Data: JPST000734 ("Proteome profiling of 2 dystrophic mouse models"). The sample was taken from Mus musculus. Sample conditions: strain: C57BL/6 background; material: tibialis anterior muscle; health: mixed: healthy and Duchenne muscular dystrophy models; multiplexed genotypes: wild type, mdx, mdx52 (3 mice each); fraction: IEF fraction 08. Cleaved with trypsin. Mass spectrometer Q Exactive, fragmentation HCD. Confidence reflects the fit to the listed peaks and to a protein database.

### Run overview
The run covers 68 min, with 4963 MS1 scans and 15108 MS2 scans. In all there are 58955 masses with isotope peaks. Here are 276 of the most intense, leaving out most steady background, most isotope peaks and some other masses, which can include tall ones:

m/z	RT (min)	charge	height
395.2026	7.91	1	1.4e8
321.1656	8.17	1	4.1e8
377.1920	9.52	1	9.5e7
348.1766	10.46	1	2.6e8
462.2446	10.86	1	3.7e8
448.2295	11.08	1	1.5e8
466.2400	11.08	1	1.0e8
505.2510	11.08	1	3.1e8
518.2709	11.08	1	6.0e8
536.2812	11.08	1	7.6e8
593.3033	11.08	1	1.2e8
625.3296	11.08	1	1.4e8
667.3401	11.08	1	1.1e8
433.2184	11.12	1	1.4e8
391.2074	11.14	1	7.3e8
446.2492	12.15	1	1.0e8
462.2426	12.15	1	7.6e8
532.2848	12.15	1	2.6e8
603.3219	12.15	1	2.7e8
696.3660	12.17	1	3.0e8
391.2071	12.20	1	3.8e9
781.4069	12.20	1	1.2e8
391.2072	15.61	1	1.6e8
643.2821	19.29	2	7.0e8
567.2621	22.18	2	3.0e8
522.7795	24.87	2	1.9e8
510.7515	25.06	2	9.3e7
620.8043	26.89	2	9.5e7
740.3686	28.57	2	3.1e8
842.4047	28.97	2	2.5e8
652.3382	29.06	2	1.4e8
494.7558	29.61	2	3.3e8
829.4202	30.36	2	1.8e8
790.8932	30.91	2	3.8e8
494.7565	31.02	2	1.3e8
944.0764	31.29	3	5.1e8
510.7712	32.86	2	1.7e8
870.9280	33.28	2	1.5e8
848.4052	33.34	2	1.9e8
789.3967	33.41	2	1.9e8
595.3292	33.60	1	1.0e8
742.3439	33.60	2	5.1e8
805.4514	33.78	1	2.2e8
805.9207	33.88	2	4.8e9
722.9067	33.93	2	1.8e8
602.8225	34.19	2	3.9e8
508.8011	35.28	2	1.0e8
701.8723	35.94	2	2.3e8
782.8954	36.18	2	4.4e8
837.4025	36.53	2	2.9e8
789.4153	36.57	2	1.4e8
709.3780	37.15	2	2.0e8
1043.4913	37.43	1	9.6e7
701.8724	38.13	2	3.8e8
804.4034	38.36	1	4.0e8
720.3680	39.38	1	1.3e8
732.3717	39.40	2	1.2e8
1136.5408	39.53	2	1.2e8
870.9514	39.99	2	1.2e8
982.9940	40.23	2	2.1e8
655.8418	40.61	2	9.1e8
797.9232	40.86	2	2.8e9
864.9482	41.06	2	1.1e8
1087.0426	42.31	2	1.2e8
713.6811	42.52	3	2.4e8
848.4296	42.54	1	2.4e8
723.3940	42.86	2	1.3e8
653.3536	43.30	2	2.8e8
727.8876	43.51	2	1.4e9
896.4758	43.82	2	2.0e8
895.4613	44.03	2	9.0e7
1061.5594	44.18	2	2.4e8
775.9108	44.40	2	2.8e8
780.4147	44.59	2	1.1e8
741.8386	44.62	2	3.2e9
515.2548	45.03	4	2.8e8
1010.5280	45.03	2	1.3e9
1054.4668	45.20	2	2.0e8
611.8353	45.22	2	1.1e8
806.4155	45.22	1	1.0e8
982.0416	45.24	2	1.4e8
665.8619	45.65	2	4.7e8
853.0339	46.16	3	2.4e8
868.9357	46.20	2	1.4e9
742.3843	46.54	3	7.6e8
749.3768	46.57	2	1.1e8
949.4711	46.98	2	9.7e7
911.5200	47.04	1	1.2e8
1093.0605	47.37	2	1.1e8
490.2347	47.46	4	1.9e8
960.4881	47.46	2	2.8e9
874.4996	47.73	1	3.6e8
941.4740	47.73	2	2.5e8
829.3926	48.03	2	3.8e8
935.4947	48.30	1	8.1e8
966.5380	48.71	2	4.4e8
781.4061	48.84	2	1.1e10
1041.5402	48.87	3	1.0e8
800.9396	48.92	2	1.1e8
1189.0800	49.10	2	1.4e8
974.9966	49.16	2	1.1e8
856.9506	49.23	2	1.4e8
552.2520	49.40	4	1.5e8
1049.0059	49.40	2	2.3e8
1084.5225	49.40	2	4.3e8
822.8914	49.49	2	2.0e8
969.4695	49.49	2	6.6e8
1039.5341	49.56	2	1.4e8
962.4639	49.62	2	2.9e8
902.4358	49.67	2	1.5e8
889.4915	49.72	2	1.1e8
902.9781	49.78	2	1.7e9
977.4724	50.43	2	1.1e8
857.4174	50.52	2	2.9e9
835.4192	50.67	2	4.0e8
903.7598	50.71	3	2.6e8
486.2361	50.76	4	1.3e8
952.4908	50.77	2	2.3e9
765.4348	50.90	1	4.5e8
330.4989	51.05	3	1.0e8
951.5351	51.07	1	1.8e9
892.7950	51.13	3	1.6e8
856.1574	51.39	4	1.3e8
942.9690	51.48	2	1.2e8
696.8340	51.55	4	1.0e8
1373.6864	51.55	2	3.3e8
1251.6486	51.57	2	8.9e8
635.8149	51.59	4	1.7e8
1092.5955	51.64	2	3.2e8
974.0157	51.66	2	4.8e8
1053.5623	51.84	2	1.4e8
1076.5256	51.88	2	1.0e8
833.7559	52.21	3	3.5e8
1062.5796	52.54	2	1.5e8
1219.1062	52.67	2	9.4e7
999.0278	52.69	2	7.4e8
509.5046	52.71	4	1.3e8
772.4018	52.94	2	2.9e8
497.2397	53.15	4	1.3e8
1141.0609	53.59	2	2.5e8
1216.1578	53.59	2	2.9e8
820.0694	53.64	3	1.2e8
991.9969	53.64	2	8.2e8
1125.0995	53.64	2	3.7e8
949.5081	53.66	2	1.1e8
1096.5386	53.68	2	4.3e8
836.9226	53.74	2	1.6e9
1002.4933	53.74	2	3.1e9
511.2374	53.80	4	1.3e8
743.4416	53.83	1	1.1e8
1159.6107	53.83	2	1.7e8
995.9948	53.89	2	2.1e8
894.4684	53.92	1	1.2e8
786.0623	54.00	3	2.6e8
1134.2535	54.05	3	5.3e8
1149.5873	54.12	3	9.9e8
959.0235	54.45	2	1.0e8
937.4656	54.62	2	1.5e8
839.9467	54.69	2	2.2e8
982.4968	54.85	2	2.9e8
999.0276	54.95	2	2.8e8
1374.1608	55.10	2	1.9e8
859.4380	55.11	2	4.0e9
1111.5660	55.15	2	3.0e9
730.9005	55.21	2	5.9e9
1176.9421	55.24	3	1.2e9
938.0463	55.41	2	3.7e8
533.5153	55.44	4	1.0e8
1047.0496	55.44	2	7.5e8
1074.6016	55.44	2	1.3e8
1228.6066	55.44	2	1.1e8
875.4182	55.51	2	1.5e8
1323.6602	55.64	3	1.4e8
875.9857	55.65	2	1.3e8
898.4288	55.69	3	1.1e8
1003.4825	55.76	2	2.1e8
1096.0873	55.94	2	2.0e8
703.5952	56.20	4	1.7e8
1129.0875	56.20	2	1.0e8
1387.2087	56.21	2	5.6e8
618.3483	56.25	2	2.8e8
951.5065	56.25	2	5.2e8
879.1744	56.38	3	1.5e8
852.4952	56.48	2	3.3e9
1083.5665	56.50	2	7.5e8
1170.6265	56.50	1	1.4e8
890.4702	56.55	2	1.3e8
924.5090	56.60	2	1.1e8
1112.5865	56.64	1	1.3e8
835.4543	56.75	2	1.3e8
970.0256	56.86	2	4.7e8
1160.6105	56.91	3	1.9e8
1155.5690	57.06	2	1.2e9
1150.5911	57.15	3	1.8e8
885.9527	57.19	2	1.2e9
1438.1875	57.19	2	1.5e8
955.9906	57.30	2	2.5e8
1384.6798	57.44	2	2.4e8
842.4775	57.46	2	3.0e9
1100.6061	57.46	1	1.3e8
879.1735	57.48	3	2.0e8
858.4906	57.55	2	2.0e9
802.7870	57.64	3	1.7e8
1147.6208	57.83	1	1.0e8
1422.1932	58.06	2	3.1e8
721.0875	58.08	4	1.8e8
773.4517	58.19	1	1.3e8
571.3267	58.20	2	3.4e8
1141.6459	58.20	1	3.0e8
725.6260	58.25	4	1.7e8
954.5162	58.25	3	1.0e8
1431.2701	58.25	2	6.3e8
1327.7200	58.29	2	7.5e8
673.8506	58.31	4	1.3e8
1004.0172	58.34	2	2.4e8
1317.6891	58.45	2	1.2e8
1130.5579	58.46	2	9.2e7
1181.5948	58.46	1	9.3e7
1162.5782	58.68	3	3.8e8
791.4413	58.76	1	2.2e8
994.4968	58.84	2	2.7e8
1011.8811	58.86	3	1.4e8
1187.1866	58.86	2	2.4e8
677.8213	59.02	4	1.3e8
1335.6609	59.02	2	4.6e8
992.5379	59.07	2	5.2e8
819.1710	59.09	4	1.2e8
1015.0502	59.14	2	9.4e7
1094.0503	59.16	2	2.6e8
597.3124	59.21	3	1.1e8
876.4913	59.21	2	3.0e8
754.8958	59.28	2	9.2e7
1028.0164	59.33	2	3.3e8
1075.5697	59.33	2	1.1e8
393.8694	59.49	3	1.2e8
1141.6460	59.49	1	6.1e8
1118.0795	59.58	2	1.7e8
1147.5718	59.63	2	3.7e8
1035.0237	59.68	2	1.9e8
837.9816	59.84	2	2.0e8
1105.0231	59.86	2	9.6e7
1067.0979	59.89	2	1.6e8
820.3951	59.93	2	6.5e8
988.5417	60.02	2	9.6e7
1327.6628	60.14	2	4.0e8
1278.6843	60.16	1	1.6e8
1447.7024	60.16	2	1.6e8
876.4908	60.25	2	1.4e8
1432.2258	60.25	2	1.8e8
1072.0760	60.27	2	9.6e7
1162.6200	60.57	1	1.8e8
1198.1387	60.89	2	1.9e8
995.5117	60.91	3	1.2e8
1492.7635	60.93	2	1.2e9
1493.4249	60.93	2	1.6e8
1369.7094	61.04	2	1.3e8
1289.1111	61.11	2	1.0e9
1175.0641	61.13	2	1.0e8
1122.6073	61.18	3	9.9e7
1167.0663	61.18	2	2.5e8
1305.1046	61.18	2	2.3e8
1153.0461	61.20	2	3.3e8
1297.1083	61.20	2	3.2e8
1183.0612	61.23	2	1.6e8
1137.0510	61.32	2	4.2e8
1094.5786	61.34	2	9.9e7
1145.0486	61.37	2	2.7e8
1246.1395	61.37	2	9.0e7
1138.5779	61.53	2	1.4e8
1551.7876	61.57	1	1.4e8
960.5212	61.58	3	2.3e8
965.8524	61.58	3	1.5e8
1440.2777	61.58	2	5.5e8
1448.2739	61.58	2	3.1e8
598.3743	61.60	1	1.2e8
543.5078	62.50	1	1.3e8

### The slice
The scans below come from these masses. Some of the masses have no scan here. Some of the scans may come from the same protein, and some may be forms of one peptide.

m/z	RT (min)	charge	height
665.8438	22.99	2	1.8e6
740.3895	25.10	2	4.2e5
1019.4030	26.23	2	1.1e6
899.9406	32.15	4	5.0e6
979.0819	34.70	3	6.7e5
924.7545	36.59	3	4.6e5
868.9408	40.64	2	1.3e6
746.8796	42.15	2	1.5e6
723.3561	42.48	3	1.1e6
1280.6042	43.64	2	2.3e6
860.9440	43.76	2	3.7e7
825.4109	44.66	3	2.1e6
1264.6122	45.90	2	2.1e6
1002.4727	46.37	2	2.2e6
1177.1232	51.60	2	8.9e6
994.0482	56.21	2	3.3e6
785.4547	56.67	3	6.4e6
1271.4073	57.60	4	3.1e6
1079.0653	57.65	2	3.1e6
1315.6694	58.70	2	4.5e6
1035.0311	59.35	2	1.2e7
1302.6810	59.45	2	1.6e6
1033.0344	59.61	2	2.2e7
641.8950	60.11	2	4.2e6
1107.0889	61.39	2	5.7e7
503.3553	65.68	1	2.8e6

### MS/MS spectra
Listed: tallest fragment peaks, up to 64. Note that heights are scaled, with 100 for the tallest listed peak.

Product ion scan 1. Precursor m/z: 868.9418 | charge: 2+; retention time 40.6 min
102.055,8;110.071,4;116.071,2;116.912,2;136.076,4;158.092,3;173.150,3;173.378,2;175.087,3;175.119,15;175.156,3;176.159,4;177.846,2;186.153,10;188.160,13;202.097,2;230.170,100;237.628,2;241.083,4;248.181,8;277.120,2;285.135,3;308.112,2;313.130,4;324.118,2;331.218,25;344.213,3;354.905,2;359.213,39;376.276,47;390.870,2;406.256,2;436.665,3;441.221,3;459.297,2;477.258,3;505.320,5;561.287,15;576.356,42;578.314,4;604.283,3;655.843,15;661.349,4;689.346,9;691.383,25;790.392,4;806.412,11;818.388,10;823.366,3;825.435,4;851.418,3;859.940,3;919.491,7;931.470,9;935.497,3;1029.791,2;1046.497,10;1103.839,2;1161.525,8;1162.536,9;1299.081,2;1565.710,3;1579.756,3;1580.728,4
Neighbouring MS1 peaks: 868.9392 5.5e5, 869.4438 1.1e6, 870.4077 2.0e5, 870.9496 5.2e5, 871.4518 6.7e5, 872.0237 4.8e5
Ranking:
1. [TMT6plex]-EW[Oxidation]QELDDAEK[TMT6plex] 90%
Protein: 26S proteasome non-ATPase regulatory subunit 2 (Psmd2, Q8VDM4)
Peak annotations:
imm(E) 102.055
tag ion 230.170
a1 331.218
b1 359.213
y1 376.276
y2 505.320
b2 561.287
y3 576.356
a3 661.349
b3 689.346
y4 691.383
a4 790.392
y5 806.412
b4 818.388
p-H2O^2 859.940
y6 919.491
b5 931.470
b6 1046.497
b7 1161.525
b7 isotope 1162.536

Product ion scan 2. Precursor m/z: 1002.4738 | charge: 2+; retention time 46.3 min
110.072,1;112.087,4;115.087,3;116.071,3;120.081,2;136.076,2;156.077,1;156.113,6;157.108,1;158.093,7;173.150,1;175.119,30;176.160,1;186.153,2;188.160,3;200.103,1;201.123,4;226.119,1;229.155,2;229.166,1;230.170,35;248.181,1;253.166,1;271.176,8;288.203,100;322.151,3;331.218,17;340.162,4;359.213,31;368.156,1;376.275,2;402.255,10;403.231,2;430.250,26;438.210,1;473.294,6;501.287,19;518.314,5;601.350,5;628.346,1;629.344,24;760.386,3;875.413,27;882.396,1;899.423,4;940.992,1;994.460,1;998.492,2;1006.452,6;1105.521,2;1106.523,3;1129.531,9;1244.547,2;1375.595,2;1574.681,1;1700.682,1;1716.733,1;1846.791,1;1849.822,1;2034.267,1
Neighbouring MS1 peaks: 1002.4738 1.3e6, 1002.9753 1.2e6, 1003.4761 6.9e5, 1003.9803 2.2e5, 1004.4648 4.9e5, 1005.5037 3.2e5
Ranking:
1. [TMT6plex]-AEATDADDPETDNAALR 90%
Protein: Cadherin-15 (Cdh15, P33146)
Peak annotations:
imm(R-NH3) 112.087
y1-H2O 157.108
y1-NH3 158.093
y1 175.119
tag ion 230.170
y2-NH3 271.176
y2 288.203
a2 402.255
b2 430.250
a3 473.294
b3 501.287
b10 1244.547
b15 1716.733

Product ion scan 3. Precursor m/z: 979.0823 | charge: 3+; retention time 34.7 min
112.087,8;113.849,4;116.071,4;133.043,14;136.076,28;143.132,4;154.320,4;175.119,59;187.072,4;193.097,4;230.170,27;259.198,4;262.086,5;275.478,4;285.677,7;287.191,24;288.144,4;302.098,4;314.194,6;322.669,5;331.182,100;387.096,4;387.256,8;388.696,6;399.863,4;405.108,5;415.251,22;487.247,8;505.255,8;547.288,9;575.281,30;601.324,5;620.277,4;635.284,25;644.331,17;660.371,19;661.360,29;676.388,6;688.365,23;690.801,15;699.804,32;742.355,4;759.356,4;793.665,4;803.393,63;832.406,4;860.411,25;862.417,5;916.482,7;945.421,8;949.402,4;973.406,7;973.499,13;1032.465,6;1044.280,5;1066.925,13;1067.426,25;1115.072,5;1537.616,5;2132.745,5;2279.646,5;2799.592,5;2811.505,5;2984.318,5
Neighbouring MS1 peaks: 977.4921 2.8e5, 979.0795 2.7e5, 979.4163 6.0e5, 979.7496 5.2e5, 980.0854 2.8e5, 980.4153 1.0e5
Ranking:
1. [TMT6plex]-GQC[Carbamidomethyl]LN[Deamidated]GLC[Carbamidomethyl]EC[Carbamidomethyl]DEGYSGEDC[Carbamidomethyl]GIRR 99%
Protein: Tenascin XB (Tnxb, A0A5F8MPH8)
Peak annotations:
imm(R-NH3) 112.087
imm(C(cam)) 133.043
imm(Y) 136.076
y1 175.119
int(EG) 187.072
tag ion 230.170
a1 259.198
b1 287.191
int(DEG) 302.098
y2-NH3 314.194
y5-NH3^2 322.669
y5^2 331.182
int(EC[Carbamidomethyl]D-H2O) 387.096
a2 387.256
y6^2 388.696
int(EC[Carbamidomethyl]D) 405.108
b2 415.251
int(C[Carbamidomethyl]GIR) 487.247
a3 547.288
b3 575.281
y11^2 635.284
y5-NH3 644.331
a4 660.371
y5 661.360
b4 688.365
y12-H2O^2 690.801
y12^2 699.804
y6-NH3 759.356
b5 803.393
b6 860.411
y8-NH3 945.421
p-NH3^3 973.406
b7 973.499
y18^2 1066.925
y18^2 isotope 1067.426
b11 1537.616

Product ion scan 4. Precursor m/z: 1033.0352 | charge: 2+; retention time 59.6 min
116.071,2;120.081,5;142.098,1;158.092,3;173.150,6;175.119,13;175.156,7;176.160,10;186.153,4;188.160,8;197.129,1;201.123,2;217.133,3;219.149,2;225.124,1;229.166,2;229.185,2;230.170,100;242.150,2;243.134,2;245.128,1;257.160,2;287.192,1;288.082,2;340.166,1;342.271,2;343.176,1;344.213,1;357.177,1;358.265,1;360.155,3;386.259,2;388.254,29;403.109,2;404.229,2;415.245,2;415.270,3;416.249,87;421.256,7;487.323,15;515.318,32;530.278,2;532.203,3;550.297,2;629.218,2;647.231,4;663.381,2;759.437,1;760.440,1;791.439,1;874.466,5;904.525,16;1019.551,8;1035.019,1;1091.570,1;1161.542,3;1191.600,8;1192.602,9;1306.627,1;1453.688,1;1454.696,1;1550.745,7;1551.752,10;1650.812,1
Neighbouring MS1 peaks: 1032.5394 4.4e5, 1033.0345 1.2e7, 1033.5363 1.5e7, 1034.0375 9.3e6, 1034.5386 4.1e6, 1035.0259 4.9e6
Ranking:
1. [TMT6plex]-WVPFDGDDIQLEFVR 99%
Protein: Dolichyl-diphosphooligosaccharide--protein glycosyltransferase 48 kDa subunit (Ddost, O54734)
Peak annotations:
imm(F) 120.081
y1-NH3 158.092
y1 175.119
int(VP) 197.129
int(PF-CO) 217.133
int(LE-H2O) 225.124
tag ion 230.170
int(IQ) 242.150
int(LE) 243.134
int(PF) 245.128
y2-NH3 257.160
int(DGD) 288.082
int(DIQ) 357.177
int(PFD) 360.155
a1 388.254
int(DGDD) 403.109
y3-NH3 404.229
b1 416.249
y3 421.256
a2 487.323
b2 515.318
int(PFDGD) 532.203
y4 550.297
int(PFDGDD) 647.231
y5 663.381
b4 759.437
y6 791.439
b5 874.466
y7 904.525
y8 1019.551
b8 1161.542
y10 1191.600
y10 isotope 1192.602
y11 1306.627
y12 1453.688
y12 isotope 1454.696
y13 1550.745
y13 isotope 1551.752

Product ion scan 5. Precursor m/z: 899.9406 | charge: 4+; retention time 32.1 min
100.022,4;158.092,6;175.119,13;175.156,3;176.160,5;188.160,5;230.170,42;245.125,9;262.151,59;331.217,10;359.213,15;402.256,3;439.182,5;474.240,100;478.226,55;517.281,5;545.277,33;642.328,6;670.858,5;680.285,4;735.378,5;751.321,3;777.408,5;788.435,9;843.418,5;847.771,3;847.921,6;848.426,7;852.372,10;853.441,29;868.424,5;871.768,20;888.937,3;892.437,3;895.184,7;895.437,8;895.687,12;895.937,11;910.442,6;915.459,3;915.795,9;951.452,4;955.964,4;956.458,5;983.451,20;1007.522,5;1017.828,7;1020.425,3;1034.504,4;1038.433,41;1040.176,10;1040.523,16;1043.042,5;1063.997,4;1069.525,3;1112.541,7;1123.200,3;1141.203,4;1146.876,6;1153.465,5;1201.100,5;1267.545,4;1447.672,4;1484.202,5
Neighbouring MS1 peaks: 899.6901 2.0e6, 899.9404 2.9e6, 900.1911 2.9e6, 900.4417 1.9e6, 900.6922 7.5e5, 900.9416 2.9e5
Ranking:
1. [TMT6plex]-EDAPPEDK[TMT6plex]ESESEAK[TMT6plex]LDGETASDSESR selected as M+1 99%
Protein: Phosphatidate cytidylyltransferase 2 (Cds2, Q99L43)
Peak annotations:
y1-NH3 158.092
y1 175.119
tag ion 230.170
y2-NH3 245.125
y2 262.151
a1 331.217
b1 359.213
int(PPED) 439.182
b2 474.240
y4 478.226
a3 517.281
b3 545.277
b4 642.328
b8^2 670.858
y6 680.285
b9^2 735.378
y7 751.321
b15^3 777.408
b11^2 843.418
y14^2 847.921
y14^2 isotope 848.426
y8 852.372
b17^3 853.441
b6 868.424
y20^3 871.768
p-H2O^4 895.184
p-NH3^4 895.437
p-NH3^4 isotope 895.687
p-NH3^4 2nd isotope 895.937
b19^3 915.459
b19^3 isotope 915.795
b13^2 951.452
y16^2 955.964
y16^2 isotope 956.458
b7 983.451
y24^3 1017.828
y10-H2O 1020.425
y10 1038.433
b23^3 1040.176
y18^2 1063.997
b26^3 1141.203
y11 1153.465

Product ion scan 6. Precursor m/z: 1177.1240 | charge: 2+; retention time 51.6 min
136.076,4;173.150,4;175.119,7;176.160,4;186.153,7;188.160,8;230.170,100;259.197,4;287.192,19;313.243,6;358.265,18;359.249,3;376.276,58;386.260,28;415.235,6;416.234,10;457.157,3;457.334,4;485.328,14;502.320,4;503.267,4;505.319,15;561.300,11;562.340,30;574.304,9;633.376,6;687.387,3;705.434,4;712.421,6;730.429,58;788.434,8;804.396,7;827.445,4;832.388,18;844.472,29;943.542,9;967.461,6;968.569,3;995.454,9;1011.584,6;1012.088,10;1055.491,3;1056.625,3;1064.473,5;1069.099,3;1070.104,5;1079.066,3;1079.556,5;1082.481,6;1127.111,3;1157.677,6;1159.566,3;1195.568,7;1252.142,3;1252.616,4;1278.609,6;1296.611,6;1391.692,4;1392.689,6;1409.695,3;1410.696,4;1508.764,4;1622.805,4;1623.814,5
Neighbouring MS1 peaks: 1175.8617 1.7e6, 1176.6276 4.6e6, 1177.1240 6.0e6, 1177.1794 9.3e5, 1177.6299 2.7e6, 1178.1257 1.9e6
Ranking:
1. [TMT6plex]-ASDEVGDRDHRRPQEK[TMT6plex] 60%
Protein: Alpha-taxilin (Txlna, Q6PAM1), if the peptide is right
Peak annotations:
tag ion 230.170
y1-H2O 358.265
y1-NH3 359.249
y1 376.276
b3 503.267
y2 505.319
y3 633.376
y4-H2O 712.421
y4 730.429
b12 1623.814

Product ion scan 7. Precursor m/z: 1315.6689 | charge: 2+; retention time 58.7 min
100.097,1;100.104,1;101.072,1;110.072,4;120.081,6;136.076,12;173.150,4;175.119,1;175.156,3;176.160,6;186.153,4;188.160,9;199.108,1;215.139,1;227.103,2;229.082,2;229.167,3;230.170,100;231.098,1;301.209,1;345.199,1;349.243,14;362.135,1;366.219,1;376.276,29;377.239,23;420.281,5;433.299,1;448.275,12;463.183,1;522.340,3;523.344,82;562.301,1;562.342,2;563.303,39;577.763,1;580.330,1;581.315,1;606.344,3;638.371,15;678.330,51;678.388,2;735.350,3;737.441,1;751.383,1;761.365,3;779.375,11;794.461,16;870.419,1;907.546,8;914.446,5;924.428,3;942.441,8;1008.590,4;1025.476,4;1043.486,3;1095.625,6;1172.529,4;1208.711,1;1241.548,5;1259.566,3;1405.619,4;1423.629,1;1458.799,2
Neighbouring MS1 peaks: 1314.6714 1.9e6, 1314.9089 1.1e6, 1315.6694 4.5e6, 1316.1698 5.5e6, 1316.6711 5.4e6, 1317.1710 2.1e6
Ranking:
1. [TMT6plex]-FADDTYTESYISTIGVDFK[TMT6plex] 99%
Protein: Ras-related protein Rab-1A (Rab1a, P62821) (or a close relative)
Peak annotations:
imm(F) 120.081
imm(Y) 136.076
int(TI) 215.139
tag ion 230.170
int(TE) 231.098
a1 349.243
y1 376.276
b1 377.239
a2 420.281
b2 448.275
y2 523.344
b3 563.303
y3 638.371
b4 678.330
y4 737.441
a5 751.383
b5-H2O 761.365
b5 779.375
y5 794.461
y6 907.546
a6 914.446
b6-H2O 924.428
b6 942.441
y7 1008.590
b7-H2O 1025.476
b7 1043.486
y8 1095.625
b8 1172.529
y9 1208.711
b9-H2O 1241.548
b9 1259.566
y11 1458.799

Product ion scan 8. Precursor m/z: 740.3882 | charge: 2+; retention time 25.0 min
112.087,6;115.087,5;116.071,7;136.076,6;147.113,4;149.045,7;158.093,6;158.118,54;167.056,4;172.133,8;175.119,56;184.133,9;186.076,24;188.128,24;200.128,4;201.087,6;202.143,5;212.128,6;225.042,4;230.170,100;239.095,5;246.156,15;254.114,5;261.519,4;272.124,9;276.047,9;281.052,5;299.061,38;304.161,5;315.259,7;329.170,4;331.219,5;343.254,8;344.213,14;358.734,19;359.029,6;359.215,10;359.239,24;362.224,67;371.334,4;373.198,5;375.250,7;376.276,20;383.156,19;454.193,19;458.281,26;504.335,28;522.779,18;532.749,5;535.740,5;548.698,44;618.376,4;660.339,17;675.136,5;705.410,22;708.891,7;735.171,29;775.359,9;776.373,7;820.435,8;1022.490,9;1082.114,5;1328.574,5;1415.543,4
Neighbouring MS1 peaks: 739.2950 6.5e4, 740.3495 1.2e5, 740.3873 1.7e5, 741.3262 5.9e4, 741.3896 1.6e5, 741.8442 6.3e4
Ranking:
1. [TMT6plex]-LDSDDSNQK[TMT6plex] 99%
Protein: Ubiquitin-associated protein 1 (Ubap1, Q8BH48)
Peak annotations:
tag ion 230.170
a1 315.259
b1 343.254
y1 376.276
b2 458.281
y2 504.335
y3 618.376
b4 660.339
y4 705.410
b5 775.359
y5 820.435
y7 1022.490

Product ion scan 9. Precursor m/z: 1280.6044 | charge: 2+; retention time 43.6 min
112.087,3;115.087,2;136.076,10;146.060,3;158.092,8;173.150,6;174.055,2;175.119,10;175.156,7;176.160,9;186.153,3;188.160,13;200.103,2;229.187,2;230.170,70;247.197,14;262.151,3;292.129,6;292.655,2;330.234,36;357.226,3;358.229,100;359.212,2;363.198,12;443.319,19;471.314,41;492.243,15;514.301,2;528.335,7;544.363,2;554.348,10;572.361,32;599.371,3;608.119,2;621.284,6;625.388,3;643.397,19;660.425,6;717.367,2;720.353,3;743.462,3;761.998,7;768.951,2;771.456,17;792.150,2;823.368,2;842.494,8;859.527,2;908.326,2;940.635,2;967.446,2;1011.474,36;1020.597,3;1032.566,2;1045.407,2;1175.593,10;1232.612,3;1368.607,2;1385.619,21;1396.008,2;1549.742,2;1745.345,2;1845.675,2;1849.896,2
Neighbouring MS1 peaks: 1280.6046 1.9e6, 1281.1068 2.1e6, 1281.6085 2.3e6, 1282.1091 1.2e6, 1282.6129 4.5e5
Ranking:
1. [TMT6plex]-QITAQAW[Dioxidation]DGTTDYQVEETSR 90%
Protein: 17S U2 SnRNP complex component HTATSF1 (Htatsf1, Q8BGC0)
Peak annotations:
imm(R-NH3) 112.087
imm(Y) 136.076
y1-NH3 158.092
y1 175.119
int(AQ) 200.103
tag ion 230.170
y2 262.151
int(YQ) 292.129
a1 330.234
b1 358.229
y3 363.198
a2 443.319
b2 471.314
y4 492.243
a3 544.363
b3-H2O 554.348
b3 572.361
y5 621.284
b4-H2O 625.388
b4 643.397
y6 720.353
a5 743.462
b5 771.456
b6 842.494
y8 1011.474
b8 1175.593
b9 1232.612
y12 1385.619
b12 1549.742

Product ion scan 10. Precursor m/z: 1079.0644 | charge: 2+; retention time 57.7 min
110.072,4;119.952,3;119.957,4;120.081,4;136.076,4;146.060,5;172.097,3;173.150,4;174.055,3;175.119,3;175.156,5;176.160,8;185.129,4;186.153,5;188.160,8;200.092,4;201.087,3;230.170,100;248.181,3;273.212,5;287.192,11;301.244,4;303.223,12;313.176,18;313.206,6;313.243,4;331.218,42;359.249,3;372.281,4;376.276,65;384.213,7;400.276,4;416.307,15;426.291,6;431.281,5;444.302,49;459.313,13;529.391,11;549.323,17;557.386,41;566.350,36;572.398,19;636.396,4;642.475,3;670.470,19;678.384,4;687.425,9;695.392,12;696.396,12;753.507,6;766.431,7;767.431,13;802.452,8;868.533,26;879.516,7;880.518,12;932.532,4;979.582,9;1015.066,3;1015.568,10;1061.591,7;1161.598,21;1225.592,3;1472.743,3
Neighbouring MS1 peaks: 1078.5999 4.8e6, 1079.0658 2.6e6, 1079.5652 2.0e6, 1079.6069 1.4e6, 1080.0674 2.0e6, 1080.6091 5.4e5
Ranking:
1. [TMT6plex]-TIILM[Oxidation]DPFDDDLM[Oxidation]K[TMT6plex] 99%
Protein: Long-chain-fatty-acid--CoA ligase 5 (Acsl5, Q8JZR0)
Peak annotations:
imm(F) 120.081
tag ion 230.170
a1 303.223
b1 331.218
y1-NH3 359.249
y1 376.276
a2 416.307
b2-H2O 426.291
b2 444.302
y2-CH4SO 459.313
a3 529.391
b3 557.386
y3-CH4SO 572.398
y3 636.396
a4 642.475
b4 670.470
y4-CH4SO 687.425
b5-CH4SO 753.507
y5-CH4SO 802.452
b6-CH4SO 868.533
b6 932.532
y8-CH4SO 1161.598
y8 1225.592

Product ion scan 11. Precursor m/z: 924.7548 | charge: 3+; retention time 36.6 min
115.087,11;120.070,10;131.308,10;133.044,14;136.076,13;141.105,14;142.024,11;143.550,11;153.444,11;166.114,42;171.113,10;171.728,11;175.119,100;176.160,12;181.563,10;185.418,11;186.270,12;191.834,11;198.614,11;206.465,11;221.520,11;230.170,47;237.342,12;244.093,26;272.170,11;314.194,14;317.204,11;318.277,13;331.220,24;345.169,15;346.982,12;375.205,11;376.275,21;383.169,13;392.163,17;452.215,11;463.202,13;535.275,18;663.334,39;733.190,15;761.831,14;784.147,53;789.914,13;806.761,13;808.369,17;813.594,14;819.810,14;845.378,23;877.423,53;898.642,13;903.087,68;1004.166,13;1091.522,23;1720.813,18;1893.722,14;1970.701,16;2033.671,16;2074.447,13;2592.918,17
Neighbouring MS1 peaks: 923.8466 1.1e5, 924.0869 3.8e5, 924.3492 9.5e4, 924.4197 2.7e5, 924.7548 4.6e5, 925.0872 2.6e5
Ranking:
1. [TMT6plex]-SMSQVDVDSGIENM[Oxidation]EVDENDRR selected as M+2 85%
Protein: Ubiquitin conjugation factor E4 B (Ube4b, Q9ES00)
Peak annotations:
y2^2 166.114
y1 175.119
tag ion 230.170
y2-NH3 314.194
b1 317.204
y2 331.220
y5^2 345.169
y7^2 452.215
b3 535.275
b4 663.334
b6 877.423
b8 1091.522

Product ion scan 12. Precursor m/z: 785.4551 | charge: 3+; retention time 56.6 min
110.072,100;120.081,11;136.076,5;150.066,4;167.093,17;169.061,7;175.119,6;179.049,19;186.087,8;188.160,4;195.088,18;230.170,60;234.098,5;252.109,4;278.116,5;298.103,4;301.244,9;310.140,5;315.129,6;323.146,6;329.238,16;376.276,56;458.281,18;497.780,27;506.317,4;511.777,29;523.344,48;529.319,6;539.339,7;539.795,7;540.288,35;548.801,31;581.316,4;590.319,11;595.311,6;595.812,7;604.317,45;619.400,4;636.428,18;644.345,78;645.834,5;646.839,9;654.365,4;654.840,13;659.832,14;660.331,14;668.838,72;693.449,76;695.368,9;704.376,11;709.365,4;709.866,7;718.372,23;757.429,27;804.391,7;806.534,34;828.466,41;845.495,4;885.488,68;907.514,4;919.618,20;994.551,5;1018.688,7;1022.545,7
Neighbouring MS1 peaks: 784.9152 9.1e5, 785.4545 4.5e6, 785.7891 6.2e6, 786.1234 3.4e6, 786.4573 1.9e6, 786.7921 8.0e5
Ranking:
1. [TMT6plex]-VEADLAGHGQEVLIGLFK[TMT6plex] 99%
Protein: Myoglobin (Mb, P04247)
Peak annotations:
imm(H) 110.072
imm(F) 120.081
int(GH-CO) 167.093
int(GQ) 186.087
int(GH) 195.088
tag ion 230.170
int(GHG) 252.109
a1 301.244
int(GQE) 315.129
int(HGQ) 323.146
b1 329.238
y1 376.276
b2 458.281
y2-NH3 506.317
b8^2 511.777
y2 523.344
b3 529.319
b9^2 540.288
b10-H2O^2 595.311
b10-H2O^2 isotope 595.812
b10^2 604.317
y3-NH3 619.400
y3 636.428
b4 644.345
b11-H2O^2 659.832
b11-NH3^2 660.331
b11^2 668.838
y4 693.449
b12-H2O^2 709.365
b12-NH3^2 709.866
b12^2 718.372
b5 757.429
y5 806.534
b6 828.466
b7 885.488
y6 919.618
a8 994.551
y7 1018.688
b8 1022.545

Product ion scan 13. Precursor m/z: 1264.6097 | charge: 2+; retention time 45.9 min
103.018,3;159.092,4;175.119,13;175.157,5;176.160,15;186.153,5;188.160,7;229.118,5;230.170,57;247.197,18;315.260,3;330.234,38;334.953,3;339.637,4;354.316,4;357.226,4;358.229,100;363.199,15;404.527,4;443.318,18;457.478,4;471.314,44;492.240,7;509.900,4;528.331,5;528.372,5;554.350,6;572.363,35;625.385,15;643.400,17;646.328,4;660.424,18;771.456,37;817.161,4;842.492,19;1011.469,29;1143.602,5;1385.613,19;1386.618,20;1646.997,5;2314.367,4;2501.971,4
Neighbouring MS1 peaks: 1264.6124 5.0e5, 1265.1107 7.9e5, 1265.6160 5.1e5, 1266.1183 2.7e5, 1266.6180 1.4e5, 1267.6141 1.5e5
Compared with scan 9, this peptide measures about 31.99 Da lighter. The peaks in common include that scan's b4, b5, b6, y1, y3, y4, y8 and y12. Shifted by that mass: scan 9's b8 to 1143.602.
Ranking:
1. [TMT6plex]-QITAQAWDGTTDYQVEETSR 99%
Protein: 17S U2 SnRNP complex component HTATSF1 (Htatsf1, Q8BGC0)
Peak annotations:
imm(W) 159.092
y1 175.119
int(VE) 229.118
tag ion 230.170
a1 330.234
b1 358.229
y3 363.199
a2 443.318
b2 471.314
y4 492.240
b3-H2O 554.350
b3 572.363
b4-H2O 625.385
b4 643.400
b5 771.456
b6 842.492
y8 1011.469
b8 1143.602
y12 1385.613
y12 isotope 1386.618

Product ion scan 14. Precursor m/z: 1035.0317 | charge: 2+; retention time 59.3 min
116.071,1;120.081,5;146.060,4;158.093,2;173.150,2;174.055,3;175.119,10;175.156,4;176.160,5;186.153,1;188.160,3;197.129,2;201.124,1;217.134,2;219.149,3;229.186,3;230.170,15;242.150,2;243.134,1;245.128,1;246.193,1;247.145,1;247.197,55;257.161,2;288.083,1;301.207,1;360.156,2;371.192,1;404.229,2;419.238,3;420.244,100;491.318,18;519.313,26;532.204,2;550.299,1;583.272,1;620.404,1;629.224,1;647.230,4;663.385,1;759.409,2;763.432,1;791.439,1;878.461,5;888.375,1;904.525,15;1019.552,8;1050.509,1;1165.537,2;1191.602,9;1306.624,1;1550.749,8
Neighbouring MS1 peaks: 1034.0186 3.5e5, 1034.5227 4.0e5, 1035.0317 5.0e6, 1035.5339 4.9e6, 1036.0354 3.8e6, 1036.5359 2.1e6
Compared with scan 4, the neutral mass is about 3.99 Da heavier. The peaks in common include scan 4's y4, y5, y6, y7, y8, y10, y11 and y13. Moved by the same mass: that scan's b1 to 420.244, b2 to 519.313, b4 to 763.432, b5 to 878.461, b8 to 1165.537.
Ranking:
1. [TMT6plex]-W[Trp->Kynurenin]VPFDGDDIQLEFVR 90%
Protein: Dolichyl-diphosphooligosaccharide--protein glycosyltransferase 48 kDa subunit (Ddost, O54734)
Peak annotations:
imm(F) 120.081
y1-NH3 158.093
y1 175.119
int(VP) 197.129
int(PF-CO) 217.134
int(FV-CO) 219.149
tag ion 230.170
int(IQ) 242.150
int(LE) 243.134
int(PF) 245.128
int(FV) 247.145
y2-NH3 257.161
int(DGD) 288.083
int(PFD) 360.156
int(QLE) 371.192
y3-NH3 404.229
b1 420.244
a2 491.318
b2 519.313
int(PFDGD) 532.204
y4 550.299
int(PFDGDD) 647.230
y5 663.385
b4 763.432
y6 791.439
b5 878.461
y7 904.525
y8 1019.552
b7 1050.509
b8 1165.537
y10 1191.602
y11 1306.624
y13 1550.749

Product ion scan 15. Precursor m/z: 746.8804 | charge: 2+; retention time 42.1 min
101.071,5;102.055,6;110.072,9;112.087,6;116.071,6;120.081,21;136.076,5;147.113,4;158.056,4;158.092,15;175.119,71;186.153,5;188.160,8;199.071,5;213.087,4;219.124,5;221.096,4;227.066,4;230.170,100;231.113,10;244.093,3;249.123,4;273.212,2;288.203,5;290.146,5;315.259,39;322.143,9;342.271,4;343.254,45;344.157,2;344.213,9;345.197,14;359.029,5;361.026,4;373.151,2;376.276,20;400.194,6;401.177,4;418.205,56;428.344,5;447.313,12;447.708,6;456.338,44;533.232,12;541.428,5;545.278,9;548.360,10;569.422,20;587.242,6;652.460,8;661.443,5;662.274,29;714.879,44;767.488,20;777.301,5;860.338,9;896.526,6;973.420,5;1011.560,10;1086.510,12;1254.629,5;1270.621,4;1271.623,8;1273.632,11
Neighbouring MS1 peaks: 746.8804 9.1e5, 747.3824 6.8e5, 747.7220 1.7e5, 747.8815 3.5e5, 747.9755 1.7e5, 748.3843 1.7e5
Ranking:
1. [TMT6plex]-ILLM[Oxidation]DEDQDR 99%
Protein: Semaphorin-3C (Sema3c, Q62181)
Peak annotations:
imm(Q) 101.071
imm(E) 102.055
imm(R-NH3) 112.087
y1-NH3 158.092
y1 175.119
tag ion 230.170
int(DQ) 244.093
y2 290.146
a1 315.259
b1 343.254
y3-H2O 400.194
y3-NH3 401.177
y3 418.205
a2 428.344
b2 456.338
y4 533.232
a3 541.428
b3 569.422
b4-CH4SO 652.460
y5 662.274
p-CH4SO^2 714.879
b5-CH4SO 767.488
y6 777.301
y7-CH4SO 860.338
b6-CH4SO 896.526
y8-CH4SO 973.420
b7-CH4SO 1011.560
y9-CH4SO 1086.510

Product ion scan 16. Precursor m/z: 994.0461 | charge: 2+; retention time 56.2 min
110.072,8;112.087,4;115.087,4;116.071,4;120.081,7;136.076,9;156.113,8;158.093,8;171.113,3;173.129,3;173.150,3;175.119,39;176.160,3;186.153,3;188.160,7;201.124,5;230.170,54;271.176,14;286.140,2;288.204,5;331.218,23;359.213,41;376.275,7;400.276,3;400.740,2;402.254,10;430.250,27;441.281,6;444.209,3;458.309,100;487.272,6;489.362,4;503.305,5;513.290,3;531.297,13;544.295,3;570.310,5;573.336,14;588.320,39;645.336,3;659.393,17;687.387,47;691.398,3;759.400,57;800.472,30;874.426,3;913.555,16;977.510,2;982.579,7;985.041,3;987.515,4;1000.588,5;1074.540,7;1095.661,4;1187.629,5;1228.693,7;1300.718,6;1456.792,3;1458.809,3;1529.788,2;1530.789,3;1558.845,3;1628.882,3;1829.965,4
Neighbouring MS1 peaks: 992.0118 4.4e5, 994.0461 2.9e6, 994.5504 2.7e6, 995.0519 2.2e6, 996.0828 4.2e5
Ranking:
1. [TMT6plex]-EATGVLLSIDGEDGIIR 99%
Protein: Transcription elongation factor SPT5 (Supt5h, O55201)
Peak annotations:
imm(R-NH3) 112.087
y1-NH3 158.093
int(GI) 171.113
int(LS-CO) 173.129
y1 175.119
int(LS) 201.124
tag ion 230.170
y2-NH3 271.176
int(IDG) 286.140
y2 288.204
a1 331.218
b1 359.213
a2 402.254
b2 430.250
y4-NH3 441.281
y4 458.309
a3 503.305
b3-H2O 513.290
b3 531.297
b4-H2O 570.310
y5 573.336
b4 588.320
a5 659.393
b5 687.387
y7 759.400
b6 800.472
y8 874.426
b7 913.555
b8-H2O 982.579
p-H2O^2 985.041
y9 987.515
b8 1000.588
y10 1074.540
b9-H2O 1095.661
y11 1187.629
b10 1228.693
y12 1300.718
y14 1456.792
b13 1529.788
b13 isotope 1530.789
y16 1628.882

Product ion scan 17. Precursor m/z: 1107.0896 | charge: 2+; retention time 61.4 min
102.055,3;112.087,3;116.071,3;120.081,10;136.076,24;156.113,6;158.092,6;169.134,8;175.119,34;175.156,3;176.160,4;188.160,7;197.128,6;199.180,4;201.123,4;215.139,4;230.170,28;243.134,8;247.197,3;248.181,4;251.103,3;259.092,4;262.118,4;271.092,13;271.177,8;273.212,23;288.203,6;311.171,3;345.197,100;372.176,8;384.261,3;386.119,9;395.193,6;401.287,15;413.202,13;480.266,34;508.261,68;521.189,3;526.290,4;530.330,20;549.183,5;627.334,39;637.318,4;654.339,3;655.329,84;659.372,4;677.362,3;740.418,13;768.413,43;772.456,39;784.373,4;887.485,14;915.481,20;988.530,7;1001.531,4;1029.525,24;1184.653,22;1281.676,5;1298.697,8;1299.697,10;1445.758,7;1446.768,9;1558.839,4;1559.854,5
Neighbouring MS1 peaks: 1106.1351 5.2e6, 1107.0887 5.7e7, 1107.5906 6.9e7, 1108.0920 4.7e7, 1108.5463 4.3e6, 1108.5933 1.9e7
Ranking:
1. [TMT6plex]-DYFLFNPVTDIEEIIR 99%
Protein: Mitochondrial adenyl nucleotide antiporter SLC25A24 (Slc25a24, Q8BMD8)
Peak annotations:
imm(E) 102.055
imm(R-NH3) 112.087
imm(F) 120.081
imm(Y) 136.076
y1-NH3 158.092
int(PV-CO) 169.134
y1 175.119
int(PV) 197.128
int(VT) 201.123
int(IE-CO) 215.139
tag ion 230.170
int(IE) 243.134
int(EE) 259.092
int(FN) 262.118
y2-NH3 271.177
y2 288.203
int(NPV) 311.171
b1 345.197
int(IEE) 372.176
y3-NH3 384.261
y3 401.287
int(PVTD) 413.202
a2 480.266
b2 508.261
int(PVTDI) 526.290
y4 530.330
a3 627.334
b3-H2O 637.318
b3 655.329
y5 659.372
a4 740.418
b4 768.413
y6 772.456
y7 887.485
b5 915.481
y8 988.530
a6 1001.531
b6 1029.525
y10 1184.653
y11-NH3 1281.676
y11 1298.697
y11 isotope 1299.697
y12 1445.758
y12 isotope 1446.768
y13 1558.839
y13 isotope 1559.854

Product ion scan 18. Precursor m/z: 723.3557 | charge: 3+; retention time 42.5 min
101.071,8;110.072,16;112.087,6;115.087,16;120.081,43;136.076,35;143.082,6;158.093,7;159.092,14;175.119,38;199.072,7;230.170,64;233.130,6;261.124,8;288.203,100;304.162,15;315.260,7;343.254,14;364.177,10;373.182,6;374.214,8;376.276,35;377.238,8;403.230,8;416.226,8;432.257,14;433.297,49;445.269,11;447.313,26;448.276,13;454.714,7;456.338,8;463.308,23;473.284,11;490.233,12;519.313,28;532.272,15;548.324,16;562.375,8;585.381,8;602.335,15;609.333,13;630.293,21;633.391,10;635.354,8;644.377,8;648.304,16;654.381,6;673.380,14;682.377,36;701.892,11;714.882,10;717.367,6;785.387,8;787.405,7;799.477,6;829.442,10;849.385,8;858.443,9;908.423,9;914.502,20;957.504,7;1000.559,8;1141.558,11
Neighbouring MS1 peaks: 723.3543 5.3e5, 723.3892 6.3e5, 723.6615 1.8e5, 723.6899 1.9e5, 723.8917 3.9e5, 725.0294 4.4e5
Ranking:
1. [TMT6plex]-DESSPYAAM[Oxidation]LAAQDVAQR 90%
Protein: Small ribosomal subunit protein uS11 (Rps14, P62264)
Peak annotations:
imm(Q) 101.071
imm(R-NH3) 112.087
imm(Y) 136.076
y1-NH3 158.093
y1 175.119
tag ion 230.170
y3 374.214
y4 473.284
b4-H2O 630.293
b4 648.304
y7 787.405
y8 858.443
b6 908.423

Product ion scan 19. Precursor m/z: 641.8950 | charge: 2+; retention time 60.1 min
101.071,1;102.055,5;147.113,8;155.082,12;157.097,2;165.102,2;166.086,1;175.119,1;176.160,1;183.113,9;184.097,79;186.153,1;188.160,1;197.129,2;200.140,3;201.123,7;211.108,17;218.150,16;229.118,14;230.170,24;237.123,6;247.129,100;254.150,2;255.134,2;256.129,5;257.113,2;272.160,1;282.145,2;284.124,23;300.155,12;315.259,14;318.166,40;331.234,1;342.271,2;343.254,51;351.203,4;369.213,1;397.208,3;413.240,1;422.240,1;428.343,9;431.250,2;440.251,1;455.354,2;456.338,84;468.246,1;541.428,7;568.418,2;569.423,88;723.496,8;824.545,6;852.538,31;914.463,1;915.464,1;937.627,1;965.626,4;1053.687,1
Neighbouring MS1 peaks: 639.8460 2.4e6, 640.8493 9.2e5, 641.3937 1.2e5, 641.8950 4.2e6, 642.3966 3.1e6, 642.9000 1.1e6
Ranking: unassigned

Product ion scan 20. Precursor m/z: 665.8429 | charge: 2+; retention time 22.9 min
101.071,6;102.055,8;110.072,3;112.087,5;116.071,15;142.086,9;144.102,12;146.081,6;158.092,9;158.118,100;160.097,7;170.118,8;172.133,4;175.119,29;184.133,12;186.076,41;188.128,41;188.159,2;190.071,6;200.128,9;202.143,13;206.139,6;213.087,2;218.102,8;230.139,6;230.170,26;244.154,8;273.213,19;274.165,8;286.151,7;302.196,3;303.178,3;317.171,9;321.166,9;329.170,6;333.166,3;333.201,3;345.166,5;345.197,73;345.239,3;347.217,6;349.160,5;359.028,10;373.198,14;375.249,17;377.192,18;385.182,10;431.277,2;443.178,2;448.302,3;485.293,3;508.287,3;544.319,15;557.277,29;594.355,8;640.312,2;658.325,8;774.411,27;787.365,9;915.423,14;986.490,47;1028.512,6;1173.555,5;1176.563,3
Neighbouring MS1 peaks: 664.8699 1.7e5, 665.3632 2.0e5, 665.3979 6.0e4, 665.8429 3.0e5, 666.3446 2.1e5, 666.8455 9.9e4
Ranking:
1. [TMT6plex]-DPDTEQLQR 99%
Protein: Cadherin-15 (Cdh15, P33146)
Peak annotations:
imm(Q) 101.071
imm(E) 102.055
imm(R-NH3) 112.087
y1-NH3 158.092
y1 175.119
tag ion 230.170
y2-NH3 286.151
y2 303.178
b1 345.197
int(PDTE) 443.178
y4 544.319
b3 557.277
b4-H2O 640.312
b4 658.325
y6 774.411
b5 787.365
b6 915.423
y8 986.490
b7 1028.512

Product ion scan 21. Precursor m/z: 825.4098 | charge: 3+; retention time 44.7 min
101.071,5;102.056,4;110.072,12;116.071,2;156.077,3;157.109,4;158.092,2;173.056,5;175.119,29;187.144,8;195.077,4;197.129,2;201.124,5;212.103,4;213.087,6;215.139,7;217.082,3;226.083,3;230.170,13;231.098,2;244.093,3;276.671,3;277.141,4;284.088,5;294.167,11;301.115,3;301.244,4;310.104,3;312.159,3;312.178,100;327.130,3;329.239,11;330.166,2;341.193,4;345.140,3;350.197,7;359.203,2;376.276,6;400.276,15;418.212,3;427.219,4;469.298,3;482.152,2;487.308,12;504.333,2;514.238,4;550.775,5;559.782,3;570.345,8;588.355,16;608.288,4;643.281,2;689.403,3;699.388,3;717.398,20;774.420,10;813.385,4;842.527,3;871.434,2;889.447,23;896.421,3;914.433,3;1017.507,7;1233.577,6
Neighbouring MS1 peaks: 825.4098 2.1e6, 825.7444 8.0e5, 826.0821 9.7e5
Ranking:
1. [TMT6plex]-VASTEGDQTDITLTGLESN[Deamidated]HR 99%
Protein: Tenascin XB (Tnxb, A0A5F8MPH8)
Peak annotations:
imm(Q) 101.071
imm(E) 102.056
imm(H) 110.072
y1-H2O 157.109
y1-NH3 158.092
int(GD) 173.056
y1 175.119
int(IT-CO) 187.144
int(IT-H2O) 197.129
int(TE-H2O) 213.087
int(IT) 215.139
int(TD) 217.082
tag ion 230.170
int(TE) 231.098
int(DQ) 244.093
y2-H2O 294.167
int(GDQ) 301.115
a1 301.244
y2 312.178
int(DQT-H2O) 327.130
b1 329.239
int(TDI) 330.166
int(DQT) 345.140
b2 400.276
b3-H2O 469.298
b3 487.308
y4 514.238
b4-H2O 570.345
b4 588.355
y5 643.281
a5 689.403
b5-H2O 699.388
b5 717.398
b6 774.420
y7 813.385
b7-H2O 871.434
b7 889.447
y8-H2O 896.421
y8 914.433
b8 1017.507
b10 1233.577

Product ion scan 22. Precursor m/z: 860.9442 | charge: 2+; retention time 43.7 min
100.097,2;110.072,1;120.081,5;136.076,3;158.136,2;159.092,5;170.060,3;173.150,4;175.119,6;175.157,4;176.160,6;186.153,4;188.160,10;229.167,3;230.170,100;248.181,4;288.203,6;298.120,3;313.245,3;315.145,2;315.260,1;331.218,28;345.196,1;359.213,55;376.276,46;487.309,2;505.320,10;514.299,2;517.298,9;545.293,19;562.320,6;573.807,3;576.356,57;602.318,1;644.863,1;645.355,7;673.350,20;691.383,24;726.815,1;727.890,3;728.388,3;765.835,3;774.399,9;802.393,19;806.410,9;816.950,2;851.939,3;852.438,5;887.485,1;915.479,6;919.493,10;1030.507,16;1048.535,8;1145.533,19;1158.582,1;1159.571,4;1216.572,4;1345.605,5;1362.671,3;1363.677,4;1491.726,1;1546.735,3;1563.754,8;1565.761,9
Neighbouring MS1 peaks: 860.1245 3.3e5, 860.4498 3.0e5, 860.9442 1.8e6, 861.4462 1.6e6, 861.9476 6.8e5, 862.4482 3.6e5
Compared with scan 1, this peptide measures about 16.00 Da lighter. The peaks in common include that scan's b1, y1, y2, y3, y4, y5 and y6. Shifted by that mass: scan 1's b2 to 545.293, b3 to 673.350, b4 to 802.393, b5 to 915.479, b6 to 1030.507.
Ranking:
1. [TMT6plex]-EWQELDDAEK[TMT6plex] 99%
Protein: 26S proteasome non-ATPase regulatory subunit 2 (Psmd2, Q8VDM4)
Peak annotations:
imm(W) 159.092
tag ion 230.170
int(WQ) 315.145
a1 331.218
b1 359.213
y1 376.276
y2-H2O 487.309
y2 505.320
a2 517.298
b2 545.293
y3 576.356
a3 645.355
b3 673.350
y4 691.383
a4 774.399
b4 802.393
y5 806.410
p-H2O^2 851.939
p-NH3^2 852.438
a5 887.485
b5 915.479
y6 919.493
b6 1030.507
y7 1048.535
b7 1145.533
y8-H2O 1158.582
y8-NH3 1159.571
b8 1216.572
b9 1345.605
y9 1362.671
y9 isotope 1363.677

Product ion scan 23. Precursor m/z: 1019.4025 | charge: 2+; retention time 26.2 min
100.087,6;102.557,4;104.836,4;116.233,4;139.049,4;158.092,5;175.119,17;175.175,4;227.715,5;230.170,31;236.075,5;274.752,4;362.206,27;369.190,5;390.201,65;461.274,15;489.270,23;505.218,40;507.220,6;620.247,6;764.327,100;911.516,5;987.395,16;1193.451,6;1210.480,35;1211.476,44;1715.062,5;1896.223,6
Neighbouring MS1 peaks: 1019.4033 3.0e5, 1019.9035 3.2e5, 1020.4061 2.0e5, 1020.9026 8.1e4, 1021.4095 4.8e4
Ranking:
1. [TMT6plex]-C[Carbamidomethyl]VC[Carbamidomethyl]DPGYSGEDC[Carbamidomethyl]SM[Oxidation]R 90%
Protein: Tenascin XB (Tnxb, A0A5F8MPH8)
Peak annotations:
y1-NH3 158.092
y1 175.119
tag ion 230.170
a1 362.206
b1 390.201
a2 461.274
b2 489.270
y4-CH4SO 505.218
y5-CH4SO 620.247
b4 764.327
y11-CH4SO 1210.480
y11-CH4SO isotope 1211.476

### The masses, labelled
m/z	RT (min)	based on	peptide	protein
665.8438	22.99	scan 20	[TMT6plex]-DPDTEQLQR	Cdh15
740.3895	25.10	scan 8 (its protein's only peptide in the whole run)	[TMT6plex]-LDSDDSNQK[TMT6plex]	Ubap1 (rests on one peptide)
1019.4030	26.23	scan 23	[TMT6plex]-C[Carbamidomethyl]VC[Carbamidomethyl]DPGYSGEDC[Carbamidomethyl]SM[Oxidation]R	Tnxb
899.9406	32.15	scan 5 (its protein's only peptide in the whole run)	[TMT6plex]-EDAPPEDK[TMT6plex]ESESEAK[TMT6plex]LDGETASDSESR selected as M+1	Cds2 (rests on one peptide)
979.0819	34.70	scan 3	[TMT6plex]-GQC[Carbamidomethyl]LN[Deamidated]GLC[Carbamidomethyl]EC[Carbamidomethyl]DEGYSGEDC[Carbamidomethyl]GIRR	Tnxb
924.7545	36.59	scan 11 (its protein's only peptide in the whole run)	[TMT6plex]-SMSQVDVDSGIENM[Oxidation]EVDENDRR selected as M+2	Ube4b (rests on one peptide)
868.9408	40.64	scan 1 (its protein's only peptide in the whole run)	[TMT6plex]-EW[Oxidation]QELDDAEK[TMT6plex]	Psmd2 (rests on one peptide)
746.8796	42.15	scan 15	[TMT6plex]-ILLM[Oxidation]DEDQDR	Sema3c
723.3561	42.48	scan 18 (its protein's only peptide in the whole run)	[TMT6plex]-DESSPYAAM[Oxidation]LAAQDVAQR	Rps14 (rests on one peptide)
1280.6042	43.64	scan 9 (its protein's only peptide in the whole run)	[TMT6plex]-QITAQAW[Dioxidation]DGTTDYQVEETSR	Htatsf1 (rests on one peptide)
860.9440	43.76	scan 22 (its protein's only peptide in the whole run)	[TMT6plex]-EWQELDDAEK[TMT6plex]	Psmd2 (rests on one peptide)
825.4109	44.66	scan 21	[TMT6plex]-VASTEGDQTDITLTGLESN[Deamidated]HR	Tnxb
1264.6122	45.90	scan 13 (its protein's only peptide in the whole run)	[TMT6plex]-QITAQAWDGTTDYQVEETSR	Htatsf1 (rests on one peptide)
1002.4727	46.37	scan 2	[TMT6plex]-AEATDADDPETDNAALR	Cdh15
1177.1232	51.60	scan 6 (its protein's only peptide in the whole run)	[TMT6plex]-ASDEVGDRDHRRPQEK[TMT6plex] (uncertain)	Txlna, if the peptide is right (rests on one peptide)
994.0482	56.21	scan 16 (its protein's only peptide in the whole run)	[TMT6plex]-EATGVLLSIDGEDGIIR	Supt5h (rests on one peptide)
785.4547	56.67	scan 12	[TMT6plex]-VEADLAGHGQEVLIGLFK[TMT6plex]	Mb
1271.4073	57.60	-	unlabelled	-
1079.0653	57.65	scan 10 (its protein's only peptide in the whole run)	[TMT6plex]-TIILM[Oxidation]DPFDDDLM[Oxidation]K[TMT6plex]	Acsl5 (rests on one peptide)
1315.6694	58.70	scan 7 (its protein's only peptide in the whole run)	[TMT6plex]-FADDTYTESYISTIGVDFK[TMT6plex]	Rab1a (or a close relative) (rests on one peptide)
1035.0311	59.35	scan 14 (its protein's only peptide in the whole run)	[TMT6plex]-W[Trp->Kynurenin]VPFDGDDIQLEFVR	Ddost (rests on one peptide)
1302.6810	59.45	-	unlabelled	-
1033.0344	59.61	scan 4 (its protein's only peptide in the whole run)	[TMT6plex]-WVPFDGDDIQLEFVR	Ddost (rests on one peptide)
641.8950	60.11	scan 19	unlabelled	-
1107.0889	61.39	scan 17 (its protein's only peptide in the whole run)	[TMT6plex]-DYFLFNPVTDIEEIIR	Slc25a24 (rests on one peptide)
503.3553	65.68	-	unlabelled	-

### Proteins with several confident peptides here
- Scans 2 and 20: 2 peptides of Cadherin-15 (Cdh15, P33146). These scans cover residues 173-189 and 400-408 of its 784 residues.
- Scans 3, 21 and 23: 3 peptides of Tenascin XB (Tnxb, A0A5F8MPH8). These scans cover residues 313-327, 554-576 and 2243-2263 of its 4356 residues.